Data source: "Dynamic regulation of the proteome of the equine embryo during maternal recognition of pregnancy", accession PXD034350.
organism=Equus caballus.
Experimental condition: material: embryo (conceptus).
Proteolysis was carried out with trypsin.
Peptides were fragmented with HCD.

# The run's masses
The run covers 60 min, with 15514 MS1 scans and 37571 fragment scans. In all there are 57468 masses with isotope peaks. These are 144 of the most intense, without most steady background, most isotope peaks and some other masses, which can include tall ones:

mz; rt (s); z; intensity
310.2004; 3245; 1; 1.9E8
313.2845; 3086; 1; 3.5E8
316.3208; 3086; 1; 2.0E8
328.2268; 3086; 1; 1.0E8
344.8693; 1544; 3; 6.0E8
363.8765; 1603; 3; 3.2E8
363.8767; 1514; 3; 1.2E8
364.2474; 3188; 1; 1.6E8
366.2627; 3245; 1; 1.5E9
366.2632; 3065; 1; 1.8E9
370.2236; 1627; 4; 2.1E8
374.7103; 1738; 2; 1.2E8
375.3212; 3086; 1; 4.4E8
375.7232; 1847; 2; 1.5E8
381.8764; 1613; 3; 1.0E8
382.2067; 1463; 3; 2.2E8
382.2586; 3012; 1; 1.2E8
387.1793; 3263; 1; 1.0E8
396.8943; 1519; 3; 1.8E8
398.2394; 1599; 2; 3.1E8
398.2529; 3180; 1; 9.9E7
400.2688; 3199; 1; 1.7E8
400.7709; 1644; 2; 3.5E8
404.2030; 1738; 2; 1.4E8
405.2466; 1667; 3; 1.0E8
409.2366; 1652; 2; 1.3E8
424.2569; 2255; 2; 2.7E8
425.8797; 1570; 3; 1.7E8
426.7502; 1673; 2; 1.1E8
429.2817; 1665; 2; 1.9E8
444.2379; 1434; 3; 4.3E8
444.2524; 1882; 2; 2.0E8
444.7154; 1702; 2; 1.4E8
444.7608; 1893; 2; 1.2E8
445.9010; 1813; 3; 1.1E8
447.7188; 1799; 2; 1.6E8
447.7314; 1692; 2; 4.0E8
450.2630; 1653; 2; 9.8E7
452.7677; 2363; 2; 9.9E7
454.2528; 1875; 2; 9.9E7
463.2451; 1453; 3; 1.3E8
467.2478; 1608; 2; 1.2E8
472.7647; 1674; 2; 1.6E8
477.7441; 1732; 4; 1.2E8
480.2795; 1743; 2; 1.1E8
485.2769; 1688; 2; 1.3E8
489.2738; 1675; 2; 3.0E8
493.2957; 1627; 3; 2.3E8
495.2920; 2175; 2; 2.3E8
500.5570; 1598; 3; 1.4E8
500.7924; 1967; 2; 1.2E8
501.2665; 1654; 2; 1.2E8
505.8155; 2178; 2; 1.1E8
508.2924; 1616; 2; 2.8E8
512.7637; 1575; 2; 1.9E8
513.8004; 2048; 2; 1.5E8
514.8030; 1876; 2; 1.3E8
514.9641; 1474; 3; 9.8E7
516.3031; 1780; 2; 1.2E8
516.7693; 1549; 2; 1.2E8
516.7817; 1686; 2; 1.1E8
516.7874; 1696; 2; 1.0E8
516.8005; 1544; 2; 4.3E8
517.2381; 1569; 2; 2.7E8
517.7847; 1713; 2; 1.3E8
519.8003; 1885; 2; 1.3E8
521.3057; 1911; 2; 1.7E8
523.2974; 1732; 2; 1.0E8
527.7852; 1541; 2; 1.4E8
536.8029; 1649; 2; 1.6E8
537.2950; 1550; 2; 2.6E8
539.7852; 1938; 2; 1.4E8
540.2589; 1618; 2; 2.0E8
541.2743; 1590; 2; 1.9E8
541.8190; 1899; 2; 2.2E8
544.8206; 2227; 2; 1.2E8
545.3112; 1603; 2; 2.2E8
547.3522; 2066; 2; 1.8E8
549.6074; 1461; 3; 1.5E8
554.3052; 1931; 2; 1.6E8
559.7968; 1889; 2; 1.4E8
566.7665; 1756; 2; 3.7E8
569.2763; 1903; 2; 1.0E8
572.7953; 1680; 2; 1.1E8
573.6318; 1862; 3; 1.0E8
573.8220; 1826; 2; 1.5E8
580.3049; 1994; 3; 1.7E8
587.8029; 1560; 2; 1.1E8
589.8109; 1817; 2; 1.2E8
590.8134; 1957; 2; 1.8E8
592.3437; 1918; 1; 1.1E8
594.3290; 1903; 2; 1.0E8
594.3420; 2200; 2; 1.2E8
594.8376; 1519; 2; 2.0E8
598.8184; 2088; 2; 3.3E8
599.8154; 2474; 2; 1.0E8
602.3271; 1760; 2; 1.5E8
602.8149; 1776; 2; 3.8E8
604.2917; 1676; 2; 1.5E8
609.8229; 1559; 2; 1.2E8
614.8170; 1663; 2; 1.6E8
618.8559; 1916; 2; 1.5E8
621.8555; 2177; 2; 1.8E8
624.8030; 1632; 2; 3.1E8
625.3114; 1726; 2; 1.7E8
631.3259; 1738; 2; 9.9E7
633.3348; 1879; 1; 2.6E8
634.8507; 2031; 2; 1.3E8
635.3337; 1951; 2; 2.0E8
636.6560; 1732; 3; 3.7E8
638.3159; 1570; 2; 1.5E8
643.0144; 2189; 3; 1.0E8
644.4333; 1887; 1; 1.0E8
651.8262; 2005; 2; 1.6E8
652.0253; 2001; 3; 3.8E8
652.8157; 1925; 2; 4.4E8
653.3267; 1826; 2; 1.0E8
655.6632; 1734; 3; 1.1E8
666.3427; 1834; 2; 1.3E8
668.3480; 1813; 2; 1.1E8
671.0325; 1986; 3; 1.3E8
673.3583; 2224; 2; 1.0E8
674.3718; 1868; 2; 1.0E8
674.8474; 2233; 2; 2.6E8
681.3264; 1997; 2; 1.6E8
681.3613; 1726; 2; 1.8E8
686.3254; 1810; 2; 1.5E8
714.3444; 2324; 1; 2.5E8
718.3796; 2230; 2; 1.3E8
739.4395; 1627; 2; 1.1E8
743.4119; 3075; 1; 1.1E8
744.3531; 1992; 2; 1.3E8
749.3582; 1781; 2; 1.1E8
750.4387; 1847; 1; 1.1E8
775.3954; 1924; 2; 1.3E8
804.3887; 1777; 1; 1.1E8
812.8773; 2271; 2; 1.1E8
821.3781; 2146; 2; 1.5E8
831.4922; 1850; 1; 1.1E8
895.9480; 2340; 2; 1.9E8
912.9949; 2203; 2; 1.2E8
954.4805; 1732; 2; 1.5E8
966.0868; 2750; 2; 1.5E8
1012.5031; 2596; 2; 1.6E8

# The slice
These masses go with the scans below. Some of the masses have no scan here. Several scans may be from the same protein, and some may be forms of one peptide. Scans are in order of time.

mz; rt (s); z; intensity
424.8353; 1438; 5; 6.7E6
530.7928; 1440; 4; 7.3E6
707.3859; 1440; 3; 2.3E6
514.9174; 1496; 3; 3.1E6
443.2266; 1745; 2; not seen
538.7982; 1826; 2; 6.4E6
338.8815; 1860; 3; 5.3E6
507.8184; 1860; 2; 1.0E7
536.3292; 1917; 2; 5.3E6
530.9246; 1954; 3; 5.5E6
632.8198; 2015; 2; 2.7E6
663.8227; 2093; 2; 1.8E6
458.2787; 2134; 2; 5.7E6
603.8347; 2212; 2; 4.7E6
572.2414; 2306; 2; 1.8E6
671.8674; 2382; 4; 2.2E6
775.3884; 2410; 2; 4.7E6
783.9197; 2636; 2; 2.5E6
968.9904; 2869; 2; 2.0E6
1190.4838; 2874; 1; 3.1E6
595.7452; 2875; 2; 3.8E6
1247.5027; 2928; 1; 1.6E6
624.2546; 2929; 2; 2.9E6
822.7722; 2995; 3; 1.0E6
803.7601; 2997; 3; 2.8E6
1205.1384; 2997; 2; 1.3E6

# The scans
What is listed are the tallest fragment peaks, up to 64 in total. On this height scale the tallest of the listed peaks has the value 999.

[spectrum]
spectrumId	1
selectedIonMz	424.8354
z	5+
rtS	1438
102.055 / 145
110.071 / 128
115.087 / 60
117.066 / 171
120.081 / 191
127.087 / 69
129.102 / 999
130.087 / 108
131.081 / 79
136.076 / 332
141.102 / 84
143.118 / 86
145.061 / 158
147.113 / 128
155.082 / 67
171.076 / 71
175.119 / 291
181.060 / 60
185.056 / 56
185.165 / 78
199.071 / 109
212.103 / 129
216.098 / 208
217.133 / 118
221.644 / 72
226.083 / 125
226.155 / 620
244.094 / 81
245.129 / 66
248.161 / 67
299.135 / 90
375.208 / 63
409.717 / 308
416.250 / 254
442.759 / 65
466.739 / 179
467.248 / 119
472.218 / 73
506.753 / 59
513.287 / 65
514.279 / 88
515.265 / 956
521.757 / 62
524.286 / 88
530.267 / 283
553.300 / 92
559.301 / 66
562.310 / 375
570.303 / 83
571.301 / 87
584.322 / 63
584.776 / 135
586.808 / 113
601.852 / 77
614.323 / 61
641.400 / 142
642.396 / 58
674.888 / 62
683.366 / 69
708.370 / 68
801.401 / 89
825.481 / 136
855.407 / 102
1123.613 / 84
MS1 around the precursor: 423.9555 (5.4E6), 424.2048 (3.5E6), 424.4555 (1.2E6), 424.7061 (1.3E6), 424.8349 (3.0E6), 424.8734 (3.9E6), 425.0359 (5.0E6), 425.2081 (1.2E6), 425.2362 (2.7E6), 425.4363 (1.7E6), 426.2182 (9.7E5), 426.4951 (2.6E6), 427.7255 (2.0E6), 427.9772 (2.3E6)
Ranked matches:
- SGPKPFSAPKPGGSPSPKPATK | 90%
Marked peaks:
117.066	a2
120.081	immonium F
129.102	y1-H2O
130.087	y1-NH3
145.061	b2
147.113	y1
212.103	int. PGG
248.161	y2
299.135	int. PGGS
375.208	y12(3+)
416.250	y4
524.286	int. PKPGGS
553.300	y12-H2O(2+)
562.310	y12(2+)
584.322	y18(3+)
614.323	b6
641.400	y6
674.888	y14(2+)
825.481	y8
1123.613	y12

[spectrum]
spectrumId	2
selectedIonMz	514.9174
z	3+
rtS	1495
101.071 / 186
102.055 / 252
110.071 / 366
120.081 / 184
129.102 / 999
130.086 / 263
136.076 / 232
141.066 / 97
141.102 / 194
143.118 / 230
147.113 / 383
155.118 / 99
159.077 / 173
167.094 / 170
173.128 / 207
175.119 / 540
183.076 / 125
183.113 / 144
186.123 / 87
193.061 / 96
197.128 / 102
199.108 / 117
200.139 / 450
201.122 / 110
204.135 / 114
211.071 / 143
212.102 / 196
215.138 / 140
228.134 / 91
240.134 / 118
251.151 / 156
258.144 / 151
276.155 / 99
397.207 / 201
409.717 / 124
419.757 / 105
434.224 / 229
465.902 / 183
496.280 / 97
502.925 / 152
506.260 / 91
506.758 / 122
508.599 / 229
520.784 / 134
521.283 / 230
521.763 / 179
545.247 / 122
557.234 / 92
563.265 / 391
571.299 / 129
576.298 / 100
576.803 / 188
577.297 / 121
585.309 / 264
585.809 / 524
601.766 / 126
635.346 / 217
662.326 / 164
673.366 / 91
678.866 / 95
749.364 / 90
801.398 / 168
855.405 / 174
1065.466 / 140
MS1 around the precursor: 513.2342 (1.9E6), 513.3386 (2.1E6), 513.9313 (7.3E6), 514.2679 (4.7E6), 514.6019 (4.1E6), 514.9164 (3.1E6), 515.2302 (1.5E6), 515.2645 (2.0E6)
Ranked matches:
- NIIHGSD(+57.02)SVESAEK | 65%
- NIIH(+57.02)GSDSVESAEK | 5%
- other | 30%
The site of the modification is ambiguous.
Marked peaks (top candidate):
102.055	immonium E
110.071	immonium H
129.102	y1-H2O
130.086	y1-NH3
147.113	y1
200.139	a2
228.134	b2
258.144	y2-H2O
276.155	y2
434.224	y4
563.265	y5
601.766	y11(2+)
662.326	y6
749.364	y7
1065.466	y10

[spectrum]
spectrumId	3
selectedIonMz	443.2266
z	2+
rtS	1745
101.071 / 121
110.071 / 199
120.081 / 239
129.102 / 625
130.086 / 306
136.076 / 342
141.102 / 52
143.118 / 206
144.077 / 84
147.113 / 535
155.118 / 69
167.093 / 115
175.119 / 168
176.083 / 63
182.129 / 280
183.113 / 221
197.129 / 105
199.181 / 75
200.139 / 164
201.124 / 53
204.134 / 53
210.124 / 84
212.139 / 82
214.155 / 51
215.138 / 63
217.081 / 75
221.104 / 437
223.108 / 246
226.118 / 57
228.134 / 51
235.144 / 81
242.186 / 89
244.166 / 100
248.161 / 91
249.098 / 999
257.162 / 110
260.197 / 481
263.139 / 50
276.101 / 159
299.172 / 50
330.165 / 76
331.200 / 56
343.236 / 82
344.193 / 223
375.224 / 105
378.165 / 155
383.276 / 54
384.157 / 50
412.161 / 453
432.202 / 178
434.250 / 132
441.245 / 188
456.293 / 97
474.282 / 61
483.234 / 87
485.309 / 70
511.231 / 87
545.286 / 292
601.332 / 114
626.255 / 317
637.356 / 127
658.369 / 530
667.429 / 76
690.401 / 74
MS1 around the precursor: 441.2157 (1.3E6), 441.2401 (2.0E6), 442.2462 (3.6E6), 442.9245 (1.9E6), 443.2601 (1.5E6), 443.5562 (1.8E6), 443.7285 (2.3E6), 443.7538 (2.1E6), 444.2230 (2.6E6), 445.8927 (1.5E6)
Ranked matches:
- (-17.03)-QHYVDLK | 99%
Marked peaks:
101.071	immonium Q
110.071	immonium H
129.102	y1-H2O
130.086	y1-NH3
136.076	immonium Y
147.113	y1
221.104	a2
242.186	y2-H2O
249.098	b2
260.197	y2
375.224	y3
378.165	int. YVD
412.161	b3
483.234	a4
511.231	b4
626.255	b5
637.356	y5

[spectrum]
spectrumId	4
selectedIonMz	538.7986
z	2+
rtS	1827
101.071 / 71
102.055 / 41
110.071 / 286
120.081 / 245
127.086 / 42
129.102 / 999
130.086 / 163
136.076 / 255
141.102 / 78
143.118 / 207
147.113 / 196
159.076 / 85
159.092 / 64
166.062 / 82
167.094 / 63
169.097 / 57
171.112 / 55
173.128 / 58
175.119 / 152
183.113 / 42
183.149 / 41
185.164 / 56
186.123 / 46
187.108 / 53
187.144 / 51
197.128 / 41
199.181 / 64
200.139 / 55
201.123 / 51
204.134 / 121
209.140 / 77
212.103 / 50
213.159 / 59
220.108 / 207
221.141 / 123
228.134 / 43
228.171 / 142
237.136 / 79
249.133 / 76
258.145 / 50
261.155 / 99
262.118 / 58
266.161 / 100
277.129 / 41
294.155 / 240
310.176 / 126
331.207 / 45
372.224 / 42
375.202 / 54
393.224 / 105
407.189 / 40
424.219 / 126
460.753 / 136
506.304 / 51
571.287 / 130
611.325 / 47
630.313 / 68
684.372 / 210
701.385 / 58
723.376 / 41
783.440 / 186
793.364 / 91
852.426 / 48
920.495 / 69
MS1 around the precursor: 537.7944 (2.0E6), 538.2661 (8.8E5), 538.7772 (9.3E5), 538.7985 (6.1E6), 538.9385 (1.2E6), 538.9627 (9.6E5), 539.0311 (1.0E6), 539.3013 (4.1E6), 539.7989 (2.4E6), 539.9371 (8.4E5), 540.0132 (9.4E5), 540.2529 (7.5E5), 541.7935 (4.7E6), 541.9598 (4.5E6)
Ranked matches: unknown

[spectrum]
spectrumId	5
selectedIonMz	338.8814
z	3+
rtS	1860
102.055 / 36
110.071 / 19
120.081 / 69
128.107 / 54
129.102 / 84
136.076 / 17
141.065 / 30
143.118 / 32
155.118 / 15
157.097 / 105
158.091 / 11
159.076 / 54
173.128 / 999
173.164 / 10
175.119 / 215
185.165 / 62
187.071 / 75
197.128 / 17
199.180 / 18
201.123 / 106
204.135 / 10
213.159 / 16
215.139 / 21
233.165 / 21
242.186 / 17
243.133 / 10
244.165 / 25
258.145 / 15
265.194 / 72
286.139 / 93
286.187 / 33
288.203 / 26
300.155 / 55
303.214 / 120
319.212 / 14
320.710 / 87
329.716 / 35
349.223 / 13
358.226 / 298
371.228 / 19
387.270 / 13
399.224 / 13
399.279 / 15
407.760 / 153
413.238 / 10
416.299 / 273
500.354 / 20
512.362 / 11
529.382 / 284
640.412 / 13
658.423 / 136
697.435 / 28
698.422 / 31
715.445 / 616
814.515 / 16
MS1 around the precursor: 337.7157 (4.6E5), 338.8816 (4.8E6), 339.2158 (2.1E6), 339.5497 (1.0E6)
Ranked matches:
- SLVGEIIKR | 99%
Marked peaks:
102.055	immonium E
129.102	int. VG-CO
157.097	int. VG
158.091	y1-NH3
159.076	int. GE-CO
173.128	a2
175.119	y1
185.165	int. LV-CO
187.071	int. GE
201.123	b2
213.159	int. LV
215.139	int. EI-CO
242.186	int. IK
243.133	int. EI
265.194	y4(2+)
286.139	int. VGE
286.187	y2-NH3
300.155	int. GEI
303.214	y2
320.710	y5-H2O(2+)
329.716	y5(2+)
349.223	y6-H2O(2+)
358.226	y6(2+)
399.224	int. LVGE
407.760	y7(2+)
413.238	int. GEII
416.299	y3
529.382	y4
640.412	y5-H2O
658.423	y5
697.435	y6-H2O
698.422	y6-NH3
715.445	y6
814.515	y7

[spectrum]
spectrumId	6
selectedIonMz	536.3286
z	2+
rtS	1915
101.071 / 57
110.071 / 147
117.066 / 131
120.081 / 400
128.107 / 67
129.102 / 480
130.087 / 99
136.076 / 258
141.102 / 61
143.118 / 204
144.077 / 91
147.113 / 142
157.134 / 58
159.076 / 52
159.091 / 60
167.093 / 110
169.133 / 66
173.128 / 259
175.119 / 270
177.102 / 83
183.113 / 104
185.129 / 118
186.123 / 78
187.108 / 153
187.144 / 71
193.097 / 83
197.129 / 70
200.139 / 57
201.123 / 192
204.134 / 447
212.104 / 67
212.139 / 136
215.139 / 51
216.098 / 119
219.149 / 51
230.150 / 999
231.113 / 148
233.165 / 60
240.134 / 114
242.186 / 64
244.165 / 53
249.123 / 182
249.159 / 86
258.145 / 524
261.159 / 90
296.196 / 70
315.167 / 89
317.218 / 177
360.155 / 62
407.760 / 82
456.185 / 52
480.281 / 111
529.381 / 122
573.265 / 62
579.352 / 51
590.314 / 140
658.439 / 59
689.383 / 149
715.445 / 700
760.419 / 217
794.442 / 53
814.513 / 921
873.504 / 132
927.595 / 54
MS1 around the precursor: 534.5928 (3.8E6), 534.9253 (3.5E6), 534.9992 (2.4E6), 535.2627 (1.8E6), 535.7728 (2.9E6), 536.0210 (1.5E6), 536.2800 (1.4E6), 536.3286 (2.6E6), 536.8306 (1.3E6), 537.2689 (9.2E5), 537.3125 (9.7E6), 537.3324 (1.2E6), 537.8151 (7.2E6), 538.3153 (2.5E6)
Against scan 5, the neutral mass is about 57.02 Da heavier. Shared peaks include scan 5's y1, y4, y6, y7 and y7(2+). Shifted by that mass: that scan's b2 to 258.145.
Ranked matches:
- (+57.02)-SLVGEIIKR | 75%
- other | 25%
Marked peaks:
117.066	a1
175.119	y1
230.150	a2
240.134	b2-H2O
258.145	b2
407.760	y7(2+)
529.381	y4
715.445	y6
814.513	y7
927.595	y8

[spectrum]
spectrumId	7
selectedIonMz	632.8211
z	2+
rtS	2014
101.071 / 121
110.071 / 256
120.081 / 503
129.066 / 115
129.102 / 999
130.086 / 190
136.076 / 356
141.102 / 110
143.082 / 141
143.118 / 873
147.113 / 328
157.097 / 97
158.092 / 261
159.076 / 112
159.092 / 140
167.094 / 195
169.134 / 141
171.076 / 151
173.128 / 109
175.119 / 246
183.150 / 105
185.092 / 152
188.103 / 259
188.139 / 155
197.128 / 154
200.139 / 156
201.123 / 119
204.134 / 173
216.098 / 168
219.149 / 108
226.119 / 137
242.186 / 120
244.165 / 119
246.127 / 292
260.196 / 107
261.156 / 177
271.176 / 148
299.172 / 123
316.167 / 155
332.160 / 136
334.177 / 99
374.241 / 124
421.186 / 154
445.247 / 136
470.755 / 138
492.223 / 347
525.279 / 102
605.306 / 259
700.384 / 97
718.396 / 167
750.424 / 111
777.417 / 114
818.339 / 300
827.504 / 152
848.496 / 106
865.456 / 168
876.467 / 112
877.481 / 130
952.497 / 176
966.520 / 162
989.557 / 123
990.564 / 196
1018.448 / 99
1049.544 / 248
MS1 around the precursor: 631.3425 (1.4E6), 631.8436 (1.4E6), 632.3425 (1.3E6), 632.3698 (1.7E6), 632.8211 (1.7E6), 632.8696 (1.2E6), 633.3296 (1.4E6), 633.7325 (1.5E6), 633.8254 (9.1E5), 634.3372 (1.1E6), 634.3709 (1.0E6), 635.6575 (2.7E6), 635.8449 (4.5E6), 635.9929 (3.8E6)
Ranked matches:
- NTPSFLIAC(+57.02)NK | 99%
Marked peaks:
120.081	immonium F
129.102	y1-H2O
130.086	y1-NH3
147.113	y1
188.103	a2
216.098	b2
261.156	y2
332.160	int. PSF
374.241	int. FLI
421.186	y3
445.247	int. PSFL
492.223	y4
525.279	y9(2+)
605.306	y5
718.396	y6
865.456	y7
952.497	y8
1049.544	y9

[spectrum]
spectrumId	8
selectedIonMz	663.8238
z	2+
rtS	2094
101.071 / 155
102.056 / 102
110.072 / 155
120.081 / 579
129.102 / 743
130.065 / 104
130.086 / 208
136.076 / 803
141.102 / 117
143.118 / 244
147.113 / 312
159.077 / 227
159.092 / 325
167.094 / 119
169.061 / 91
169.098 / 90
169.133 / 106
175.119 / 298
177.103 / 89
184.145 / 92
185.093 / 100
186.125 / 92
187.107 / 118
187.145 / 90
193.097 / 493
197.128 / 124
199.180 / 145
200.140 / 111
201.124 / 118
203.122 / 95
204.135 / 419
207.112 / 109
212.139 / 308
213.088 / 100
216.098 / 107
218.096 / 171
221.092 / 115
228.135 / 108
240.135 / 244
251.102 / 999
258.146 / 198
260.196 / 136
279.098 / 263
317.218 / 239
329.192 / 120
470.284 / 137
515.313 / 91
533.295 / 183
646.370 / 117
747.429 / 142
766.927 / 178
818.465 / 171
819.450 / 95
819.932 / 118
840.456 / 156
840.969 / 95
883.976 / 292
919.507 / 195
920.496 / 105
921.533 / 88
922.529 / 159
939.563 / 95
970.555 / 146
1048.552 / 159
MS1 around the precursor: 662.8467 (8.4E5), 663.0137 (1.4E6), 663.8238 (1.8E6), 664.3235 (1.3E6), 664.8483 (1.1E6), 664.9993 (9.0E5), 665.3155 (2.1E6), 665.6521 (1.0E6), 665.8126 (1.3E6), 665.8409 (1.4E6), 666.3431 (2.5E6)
Ranked matches:
- DYETATLSE(+57.02)IK | 70%
- other | 30%
Marked peaks:
102.056	immonium E
129.102	y1-H2O
130.086	y1-NH3
136.076	immonium Y
147.113	y1
251.102	a2
260.196	y2
279.098	b2
533.295	y4
646.370	y5
747.429	y6
818.465	y7
919.507	y8
1048.552	y9

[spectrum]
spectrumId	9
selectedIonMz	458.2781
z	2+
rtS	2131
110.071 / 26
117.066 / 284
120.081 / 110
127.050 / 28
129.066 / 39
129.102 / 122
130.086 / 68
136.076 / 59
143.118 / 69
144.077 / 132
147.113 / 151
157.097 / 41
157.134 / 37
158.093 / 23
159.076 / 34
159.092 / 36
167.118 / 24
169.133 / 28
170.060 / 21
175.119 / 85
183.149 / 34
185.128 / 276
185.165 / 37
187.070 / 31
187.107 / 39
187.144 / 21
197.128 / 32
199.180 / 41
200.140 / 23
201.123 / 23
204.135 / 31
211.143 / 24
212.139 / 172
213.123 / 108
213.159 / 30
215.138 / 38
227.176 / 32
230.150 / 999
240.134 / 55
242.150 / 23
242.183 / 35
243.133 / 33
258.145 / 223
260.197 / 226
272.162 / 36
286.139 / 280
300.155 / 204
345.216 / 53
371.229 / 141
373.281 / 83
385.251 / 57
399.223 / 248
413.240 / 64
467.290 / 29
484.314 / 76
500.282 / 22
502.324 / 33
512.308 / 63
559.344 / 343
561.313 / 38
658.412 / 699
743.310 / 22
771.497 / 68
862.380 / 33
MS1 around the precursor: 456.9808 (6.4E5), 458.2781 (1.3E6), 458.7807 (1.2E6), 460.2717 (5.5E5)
Ranked matches:
- (+57.02)-SLVGEIIK | 85%
- other | 15%
Marked peaks:
117.066	a1
129.102	y1-H2O
130.086	y1-NH3
147.113	y1
157.097	int. VG
159.076	int. GE-CO
185.165	int. LV-CO
187.070	int. GE
199.180	int. II-CO
213.159	int. LV
215.138	int. EI-CO
227.176	int. II
230.150	a2
240.134	b2-H2O
243.133	int. EI
258.145	b2
260.197	y2
286.139	int. VGE
300.155	int. GEI
373.281	y3
399.223	int. LVGE
413.240	int. GEII
484.314	y4-H2O
502.324	y4
559.344	y5
658.412	y6
771.497	y7

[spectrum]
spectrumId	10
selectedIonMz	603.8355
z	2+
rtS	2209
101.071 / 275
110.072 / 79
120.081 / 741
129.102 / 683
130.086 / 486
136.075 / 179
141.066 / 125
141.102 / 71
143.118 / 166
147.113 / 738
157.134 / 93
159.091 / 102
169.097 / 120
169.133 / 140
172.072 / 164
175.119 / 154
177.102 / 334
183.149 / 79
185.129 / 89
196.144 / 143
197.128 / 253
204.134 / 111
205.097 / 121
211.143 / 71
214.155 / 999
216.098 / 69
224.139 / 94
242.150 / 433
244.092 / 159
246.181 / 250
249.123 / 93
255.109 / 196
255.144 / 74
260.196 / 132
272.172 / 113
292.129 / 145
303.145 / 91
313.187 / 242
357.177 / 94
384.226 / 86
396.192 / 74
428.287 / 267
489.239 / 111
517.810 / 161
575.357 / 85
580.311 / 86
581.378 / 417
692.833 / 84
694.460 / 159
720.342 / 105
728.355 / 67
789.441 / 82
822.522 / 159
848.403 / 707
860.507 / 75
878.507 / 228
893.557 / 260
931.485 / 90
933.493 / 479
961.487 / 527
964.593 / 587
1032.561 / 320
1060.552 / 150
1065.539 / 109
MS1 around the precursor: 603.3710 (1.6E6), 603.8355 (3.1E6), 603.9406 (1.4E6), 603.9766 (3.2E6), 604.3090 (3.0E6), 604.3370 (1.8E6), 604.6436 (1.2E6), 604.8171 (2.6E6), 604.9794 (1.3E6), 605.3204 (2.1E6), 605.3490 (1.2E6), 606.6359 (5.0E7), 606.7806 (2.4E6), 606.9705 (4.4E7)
Ranked matches:
- D(+57.02)RPFFAGLVK | 75%
- (+57.02)-DRPFFAGLVK | 15%
The site of the modification is ambiguous.
Marked peaks (top candidate):
120.081	immonium F
129.102	y1-H2O
130.086	y1-NH3
147.113	y1
242.150	int. AGL
246.181	y2
396.192	b6(2+)
517.810	y9(2+)
720.342	b5
848.403	b7
878.507	y8
933.493	a8
961.487	b8
1032.561	a9
1060.552	b9

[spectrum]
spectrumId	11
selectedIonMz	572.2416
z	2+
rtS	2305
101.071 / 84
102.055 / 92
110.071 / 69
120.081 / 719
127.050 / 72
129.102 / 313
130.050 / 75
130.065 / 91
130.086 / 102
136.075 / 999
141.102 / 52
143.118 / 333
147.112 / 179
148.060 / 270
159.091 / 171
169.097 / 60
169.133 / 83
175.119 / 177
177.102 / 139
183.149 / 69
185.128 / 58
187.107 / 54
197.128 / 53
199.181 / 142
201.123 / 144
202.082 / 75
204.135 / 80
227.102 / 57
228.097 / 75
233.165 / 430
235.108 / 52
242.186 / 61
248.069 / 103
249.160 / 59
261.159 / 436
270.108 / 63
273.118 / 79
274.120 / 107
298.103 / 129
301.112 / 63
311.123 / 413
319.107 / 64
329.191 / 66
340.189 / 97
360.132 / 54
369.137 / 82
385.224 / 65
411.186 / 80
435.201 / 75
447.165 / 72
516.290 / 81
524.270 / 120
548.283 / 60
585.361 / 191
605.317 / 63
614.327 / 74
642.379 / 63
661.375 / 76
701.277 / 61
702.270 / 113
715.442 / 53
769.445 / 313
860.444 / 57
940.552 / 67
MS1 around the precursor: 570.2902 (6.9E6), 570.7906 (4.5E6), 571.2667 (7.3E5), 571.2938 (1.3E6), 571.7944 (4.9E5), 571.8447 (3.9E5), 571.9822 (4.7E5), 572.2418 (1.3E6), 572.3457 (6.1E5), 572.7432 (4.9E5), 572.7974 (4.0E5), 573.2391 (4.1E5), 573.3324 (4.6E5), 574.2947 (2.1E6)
Ranked matches:
- SC(+57.02)AQSWIYE | 70%
- other | 30%
Marked peaks:
101.071	immonium Q
102.055	immonium E
130.050	y1-H2O
136.075	immonium Y
148.060	y1
159.091	immonium W
248.069	b2
311.123	y2
319.107	b3
360.132	int. C(+57.02)AQ
447.165	b4
702.270	b6-H2O

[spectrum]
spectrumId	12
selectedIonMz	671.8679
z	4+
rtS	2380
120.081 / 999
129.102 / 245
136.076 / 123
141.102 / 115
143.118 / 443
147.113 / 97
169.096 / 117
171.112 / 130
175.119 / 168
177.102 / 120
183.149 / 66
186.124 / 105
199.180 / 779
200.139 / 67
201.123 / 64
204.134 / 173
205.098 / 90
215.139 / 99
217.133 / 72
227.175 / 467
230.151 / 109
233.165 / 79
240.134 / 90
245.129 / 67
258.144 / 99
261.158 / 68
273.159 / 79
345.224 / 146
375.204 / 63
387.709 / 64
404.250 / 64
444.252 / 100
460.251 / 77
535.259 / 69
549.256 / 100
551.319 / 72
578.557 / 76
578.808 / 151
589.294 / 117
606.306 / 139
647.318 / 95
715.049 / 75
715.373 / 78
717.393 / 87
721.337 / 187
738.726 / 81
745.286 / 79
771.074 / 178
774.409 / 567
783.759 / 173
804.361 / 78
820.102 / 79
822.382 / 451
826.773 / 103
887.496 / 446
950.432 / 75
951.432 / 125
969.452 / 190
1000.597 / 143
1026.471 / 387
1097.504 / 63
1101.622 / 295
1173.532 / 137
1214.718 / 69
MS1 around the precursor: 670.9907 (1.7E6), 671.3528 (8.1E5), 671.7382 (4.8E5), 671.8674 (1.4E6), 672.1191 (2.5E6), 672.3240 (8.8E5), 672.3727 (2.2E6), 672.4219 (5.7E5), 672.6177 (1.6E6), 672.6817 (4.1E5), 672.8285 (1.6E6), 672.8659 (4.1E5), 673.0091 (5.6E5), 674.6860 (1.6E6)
Ranked matches:
- IIFPAAEDKDQELITIIGKEDAVR | 99%
Marked peaks:
120.081	immonium F
141.102	int. PA-CO
169.096	int. PA
175.119	y1
186.124	int. GK
199.180	a2
215.139	int. IT
217.133	int. FP-CO
227.175	b2
230.151	int. KE-CO
233.165	int. IF-CO
240.134	int. PAA
245.129	int. FP
258.144	int. KE
261.158	int. IF
345.224	y3
387.709	y7(2+)
444.252	y8(2+)
460.251	y4
551.319	y10(2+)
578.557	y21(4+)
578.808	y21(4+) isotope
589.294	y5
606.306	b11-NH3(2+)
715.049	y19(3+)
717.393	y6
738.726	y20(3+)
771.074	y21(3+)
774.409	y7
820.102	y22(3+)
887.496	y8
1101.622	y10
1214.718	y11
Further peaks fit a co-eluting peptide: GIFGFTDSDSIGK (2+), giving y1 147.113, b2 171.112, y2 204.134, b4 375.204, y4 404.250, y7 721.337, y8 822.382, y9 969.452, y10 1026.471

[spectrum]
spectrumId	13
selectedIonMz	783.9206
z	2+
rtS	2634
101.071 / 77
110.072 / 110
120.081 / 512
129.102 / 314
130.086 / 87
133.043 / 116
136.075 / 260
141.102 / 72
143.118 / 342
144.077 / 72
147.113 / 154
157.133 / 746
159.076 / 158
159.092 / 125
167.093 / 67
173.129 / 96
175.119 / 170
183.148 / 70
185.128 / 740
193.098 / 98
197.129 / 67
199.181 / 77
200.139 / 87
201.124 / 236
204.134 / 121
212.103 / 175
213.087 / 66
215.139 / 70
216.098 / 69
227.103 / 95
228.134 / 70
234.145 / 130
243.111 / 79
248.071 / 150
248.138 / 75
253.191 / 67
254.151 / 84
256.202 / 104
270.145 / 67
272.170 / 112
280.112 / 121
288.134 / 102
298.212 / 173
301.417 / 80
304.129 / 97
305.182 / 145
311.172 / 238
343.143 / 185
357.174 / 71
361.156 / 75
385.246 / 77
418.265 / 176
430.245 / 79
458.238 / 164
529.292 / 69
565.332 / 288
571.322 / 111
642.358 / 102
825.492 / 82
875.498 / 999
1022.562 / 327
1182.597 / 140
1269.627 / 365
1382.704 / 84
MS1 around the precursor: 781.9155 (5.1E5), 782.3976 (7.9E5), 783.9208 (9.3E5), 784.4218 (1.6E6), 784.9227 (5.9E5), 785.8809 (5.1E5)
Ranked matches:
- AIISC(+57.02)FPNVFLASK | 99%
Marked peaks:
120.081	immonium F
129.102	y1-H2O
130.086	y1-NH3
133.043	immonium C(cam)
147.113	y1
157.133	a2
159.076	int. AS
173.129	int. IS-CO
185.128	b2
201.124	int. IS
212.103	int. PN
234.145	y2
248.071	int. SC(+57.02)
298.212	b3
305.182	y3
311.172	int. PNV
343.143	int. ISC(+57.02)-H2O
361.156	int. ISC(+57.02)
385.246	b4
418.265	y4
458.238	int. FPNV
565.332	y5
571.322	int. PNVFL
642.358	int. PNVFLA
875.498	y8
1022.562	y9
1182.597	y10
1269.627	y11
1382.704	y12

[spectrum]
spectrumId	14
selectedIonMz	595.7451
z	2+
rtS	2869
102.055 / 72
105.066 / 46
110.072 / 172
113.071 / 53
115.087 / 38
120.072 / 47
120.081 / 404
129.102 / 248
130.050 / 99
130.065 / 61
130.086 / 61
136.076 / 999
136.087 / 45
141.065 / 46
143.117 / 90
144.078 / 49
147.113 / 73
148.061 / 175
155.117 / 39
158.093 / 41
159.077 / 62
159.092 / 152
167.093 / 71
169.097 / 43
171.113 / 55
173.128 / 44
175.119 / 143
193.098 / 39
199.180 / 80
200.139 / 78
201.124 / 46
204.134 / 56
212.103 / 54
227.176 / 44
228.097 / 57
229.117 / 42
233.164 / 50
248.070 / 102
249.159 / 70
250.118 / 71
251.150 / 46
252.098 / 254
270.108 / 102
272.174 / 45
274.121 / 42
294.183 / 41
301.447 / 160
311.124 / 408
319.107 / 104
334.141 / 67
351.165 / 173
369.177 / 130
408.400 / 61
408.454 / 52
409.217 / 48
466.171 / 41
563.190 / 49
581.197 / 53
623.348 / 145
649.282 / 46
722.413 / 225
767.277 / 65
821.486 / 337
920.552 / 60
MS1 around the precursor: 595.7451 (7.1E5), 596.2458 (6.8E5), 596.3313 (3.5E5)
Ranked matches:
- SC(+57.02)AFDWIYE | 99%
Marked peaks:
102.055	immonium E
120.081	immonium F
130.050	y1-H2O
136.076	immonium Y
148.061	y1
159.092	immonium W
248.070	b2
311.124	y2
319.107	b3
334.141	int. AFD
466.171	b4
563.190	b5-H2O
581.197	b5
767.277	b6

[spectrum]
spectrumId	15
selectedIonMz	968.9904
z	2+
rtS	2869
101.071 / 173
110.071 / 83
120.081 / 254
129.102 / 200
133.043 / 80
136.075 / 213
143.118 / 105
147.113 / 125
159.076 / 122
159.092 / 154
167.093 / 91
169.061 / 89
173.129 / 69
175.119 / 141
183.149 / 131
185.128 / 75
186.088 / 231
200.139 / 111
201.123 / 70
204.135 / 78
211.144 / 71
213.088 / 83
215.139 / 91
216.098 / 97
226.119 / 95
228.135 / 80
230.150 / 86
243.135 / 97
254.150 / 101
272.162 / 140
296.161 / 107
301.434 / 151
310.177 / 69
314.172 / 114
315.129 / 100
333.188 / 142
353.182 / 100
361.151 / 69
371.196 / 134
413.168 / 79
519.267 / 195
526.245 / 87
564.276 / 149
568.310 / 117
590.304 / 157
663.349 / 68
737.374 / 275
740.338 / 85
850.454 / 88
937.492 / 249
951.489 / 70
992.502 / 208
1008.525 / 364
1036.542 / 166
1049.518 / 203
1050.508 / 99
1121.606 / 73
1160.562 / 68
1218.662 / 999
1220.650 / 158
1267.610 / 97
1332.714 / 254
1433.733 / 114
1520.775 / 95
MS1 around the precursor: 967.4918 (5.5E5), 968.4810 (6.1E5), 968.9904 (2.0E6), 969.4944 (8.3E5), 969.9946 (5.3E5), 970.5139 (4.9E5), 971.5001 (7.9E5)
Ranked matches:
- EIALWFQPEELVD(+57.02)YK | 10%
- EIALWFQPEE(+57.02)LVDYK | 10%
- EIALWFQPE(+57.02)ELVDYK | 10%
- (+57.02)-EIALWFQPEELVDYK | 10%
- other | 60%
The site of the modification is ambiguous.
Marked peaks (top candidate):
101.071	immonium Q
120.081	immonium F
129.102	y1-H2O
136.075	immonium Y
147.113	y1
159.092	immonium W
215.139	a2
243.135	b2
296.161	b3-H2O
310.177	y2
314.172	b3
1049.518	y8

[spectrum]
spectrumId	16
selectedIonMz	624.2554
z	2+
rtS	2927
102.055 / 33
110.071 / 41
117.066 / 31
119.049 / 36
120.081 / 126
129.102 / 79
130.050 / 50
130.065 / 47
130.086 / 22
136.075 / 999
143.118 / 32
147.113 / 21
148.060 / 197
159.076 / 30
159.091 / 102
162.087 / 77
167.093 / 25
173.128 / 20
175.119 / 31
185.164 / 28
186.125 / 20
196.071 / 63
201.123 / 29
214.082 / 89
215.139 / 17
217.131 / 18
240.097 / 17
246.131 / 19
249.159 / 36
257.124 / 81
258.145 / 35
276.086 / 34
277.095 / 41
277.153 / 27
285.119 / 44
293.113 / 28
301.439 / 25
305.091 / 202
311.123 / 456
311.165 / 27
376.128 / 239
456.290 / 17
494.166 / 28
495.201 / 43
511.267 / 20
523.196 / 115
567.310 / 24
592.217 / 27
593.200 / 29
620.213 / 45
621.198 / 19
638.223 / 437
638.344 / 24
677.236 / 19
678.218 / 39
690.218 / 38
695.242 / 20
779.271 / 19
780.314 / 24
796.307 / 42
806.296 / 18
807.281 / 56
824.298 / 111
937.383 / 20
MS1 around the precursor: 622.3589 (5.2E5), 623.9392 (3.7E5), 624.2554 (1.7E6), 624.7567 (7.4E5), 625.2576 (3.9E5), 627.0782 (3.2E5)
Compared with scan 14, this peptide measures about 57.02 Da heavier. Shared peaks include scan 14's y1 and y2. Shifted by that mass: that scan's b2 to 305.091, b3 to 376.128, b4 to 523.196, b5 to 638.223, b6 to 824.298.
Ranked matches:
- (+57.02)-SC(+57.02)AFDWIYE | 90%
Marked peaks:
102.055	immonium E
117.066	a1
120.081	immonium F
130.050	y1-H2O
136.075	immonium Y
148.060	y1
159.091	immonium W
249.159	int. IY-CO
277.095	a2
277.153	int. IY
293.113	y2-H2O
305.091	b2
311.123	y2
376.128	b3
494.166	int. C(+57.02)AFD
495.201	a4
523.196	b4
620.213	b5-H2O
638.223	b5
796.307	a6
806.296	b6-H2O
824.298	b6
937.383	b7

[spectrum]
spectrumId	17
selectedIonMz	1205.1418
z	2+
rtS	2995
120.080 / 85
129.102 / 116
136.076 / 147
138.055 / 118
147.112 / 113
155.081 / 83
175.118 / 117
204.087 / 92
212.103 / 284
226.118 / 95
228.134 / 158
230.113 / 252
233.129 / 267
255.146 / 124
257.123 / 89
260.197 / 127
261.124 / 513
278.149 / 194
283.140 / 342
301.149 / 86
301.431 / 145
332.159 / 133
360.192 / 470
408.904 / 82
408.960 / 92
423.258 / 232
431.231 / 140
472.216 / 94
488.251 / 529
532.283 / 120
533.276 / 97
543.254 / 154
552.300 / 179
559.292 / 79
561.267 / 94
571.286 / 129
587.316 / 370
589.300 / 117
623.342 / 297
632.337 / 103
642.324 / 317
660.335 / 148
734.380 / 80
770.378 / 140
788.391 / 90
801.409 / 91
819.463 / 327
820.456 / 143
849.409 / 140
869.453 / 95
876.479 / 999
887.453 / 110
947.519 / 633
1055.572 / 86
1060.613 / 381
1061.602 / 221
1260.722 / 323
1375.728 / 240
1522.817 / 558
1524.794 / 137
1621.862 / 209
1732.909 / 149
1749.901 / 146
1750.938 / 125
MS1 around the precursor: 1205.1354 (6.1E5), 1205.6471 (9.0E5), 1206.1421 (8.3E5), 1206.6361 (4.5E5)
Ranked matches:
- AGTAPYVQVFDSLLAGPVAEYLK | 99%
Marked peaks:
120.080	immonium F
129.102	y1-H2O
136.076	immonium Y
147.112	y1
155.081	int. GP
212.103	b3-H2O
226.118	int. AGP
228.134	int. VQ
230.113	b3
233.129	int. PY-CO
260.197	y2
261.124	int. PY
283.140	b4-H2O
301.149	b4
332.159	int. APY
360.192	int. PYV
423.258	y3
431.231	int. APYV
488.251	int. PYVQ
543.254	b6-H2O
552.300	y4
561.267	b6
587.316	int. PYVQV
623.342	y5
632.337	a7
642.324	b7-H2O
660.335	b7
770.378	b8-H2O
788.391	b8
819.463	y7
869.453	b9-H2O
876.479	y8
887.453	b9
947.519	y9
1060.613	y10
1260.722	y12
1375.728	y13
1522.817	y14
1621.862	y15
1732.909	y16-NH3

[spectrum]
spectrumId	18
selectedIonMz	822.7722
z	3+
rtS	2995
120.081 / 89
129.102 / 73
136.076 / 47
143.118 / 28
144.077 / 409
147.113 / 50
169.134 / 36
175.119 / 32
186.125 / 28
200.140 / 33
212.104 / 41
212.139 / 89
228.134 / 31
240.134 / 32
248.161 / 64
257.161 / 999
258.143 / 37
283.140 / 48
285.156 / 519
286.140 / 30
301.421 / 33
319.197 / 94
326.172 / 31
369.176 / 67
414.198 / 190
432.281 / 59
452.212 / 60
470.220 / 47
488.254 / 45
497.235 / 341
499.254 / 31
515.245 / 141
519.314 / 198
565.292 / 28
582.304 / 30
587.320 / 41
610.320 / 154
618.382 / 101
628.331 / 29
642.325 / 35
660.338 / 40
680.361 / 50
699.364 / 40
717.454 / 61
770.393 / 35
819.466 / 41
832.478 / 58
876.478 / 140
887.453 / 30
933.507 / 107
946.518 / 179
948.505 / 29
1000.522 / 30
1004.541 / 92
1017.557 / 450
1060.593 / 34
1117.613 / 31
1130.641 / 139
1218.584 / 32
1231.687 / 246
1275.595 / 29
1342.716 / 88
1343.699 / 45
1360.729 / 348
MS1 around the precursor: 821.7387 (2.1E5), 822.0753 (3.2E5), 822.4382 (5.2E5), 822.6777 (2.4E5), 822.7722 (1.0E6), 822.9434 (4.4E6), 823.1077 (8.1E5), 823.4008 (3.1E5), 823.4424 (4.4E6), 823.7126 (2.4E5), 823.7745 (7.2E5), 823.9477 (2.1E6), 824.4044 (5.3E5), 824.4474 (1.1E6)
Ranked matches:
- AGTAPYVQVFDSLLAGPVAE(+57.02)YLK | 35%
- other | 65%
Marked peaks:
120.081	immonium F
129.102	y1-H2O
136.076	immonium Y
147.113	y1
212.104	b3-H2O
283.140	b4-H2O
642.325	b7-H2O
660.338	b7
680.361	y5
770.393	b8-H2O
876.478	y7
887.453	b9
933.507	y8
1004.541	y9
1117.613	y10
1218.584	b12-H2O

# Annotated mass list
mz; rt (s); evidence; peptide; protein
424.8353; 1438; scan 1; SGPKPFSAPKPGGSPSPKPATK; Adenylyl cyclase-associated protein (A0A9L0R5P4)
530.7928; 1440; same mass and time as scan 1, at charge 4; SGPKPFSAPKPGGSPSPKPATK; Adenylyl cyclase-associated protein (A0A9L0R5P4)
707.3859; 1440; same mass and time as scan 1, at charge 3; SGPKPFSAPKPGGSPSPKPATK; Adenylyl cyclase-associated protein (A0A9L0R5P4)
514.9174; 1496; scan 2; NIIHGSD(+57.02)SVESAEK (uncertain); a variant or close relative of NME2, if the peptide is right
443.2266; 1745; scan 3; (-17.03)-QHYVDLK; NME2
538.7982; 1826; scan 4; unknown; -
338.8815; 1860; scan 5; SLVGEIIKR; NME2
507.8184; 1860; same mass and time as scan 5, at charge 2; SLVGEIIKR; NME2
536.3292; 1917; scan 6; (+57.02)-SLVGEIIKR (uncertain); NME2, if the peptide is right
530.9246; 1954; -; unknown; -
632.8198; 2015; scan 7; NTPSFLIAC(+57.02)NK; SRPRB
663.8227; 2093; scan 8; DYETATLSE(+57.02)IK (uncertain); ACTN1, if the peptide is right
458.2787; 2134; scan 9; (+57.02)-SLVGEIIK; NME2
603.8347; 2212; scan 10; D(+57.02)RPFFAGLVK (site uncertain); a variant or close relative of NME2
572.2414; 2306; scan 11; SC(+57.02)AQSWIYE (uncertain); a variant or close relative of NME2, if the peptide is right
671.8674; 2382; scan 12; IIFPAAEDKDQELITIIGKEDAVR; HDLBP
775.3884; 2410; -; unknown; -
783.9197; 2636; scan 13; AIISC(+57.02)FPNVFLASK; GCNT3
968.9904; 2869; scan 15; EIALWFQPEELVD(+57.02)YK (only a guess); a variant or close relative of NME2, if the peptide is right
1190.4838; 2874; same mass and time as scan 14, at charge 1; SC(+57.02)AFDWIYE; NME2
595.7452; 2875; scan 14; SC(+57.02)AFDWIYE; NME2
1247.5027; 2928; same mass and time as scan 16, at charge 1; (+57.02)-SC(+57.02)AFDWIYE; NME2
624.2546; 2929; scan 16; (+57.02)-SC(+57.02)AFDWIYE; NME2
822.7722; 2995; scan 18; AGTAPYVQVFDSLLAGPVAE(+57.02)YLK (only a guess); Adenylyl cyclase-associated protein (A0A9L0R5P4), if the peptide is right
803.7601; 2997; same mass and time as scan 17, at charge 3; AGTAPYVQVFDSLLAGPVAEYLK; Adenylyl cyclase-associated protein (A0A9L0R5P4)
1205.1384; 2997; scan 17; AGTAPYVQVFDSLLAGPVAEYLK; Adenylyl cyclase-associated protein (A0A9L0R5P4)

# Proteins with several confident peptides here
- Scans 1 and 17: 2 peptides of Adenylyl cyclase-associated protein (A0A9L0R5P4). These scans cover residues 55-77 and 312-333 of its 492 residues. Scan 18 may belong here too.
- Scans 3, 5, 9, 10, 14 and 16: 5 peptides of Nucleoside diphosphate kinase (NME2, A0A9L0SKQ6) or of its close relatives. Scans 2, 6, 11 and 15 may belong here too.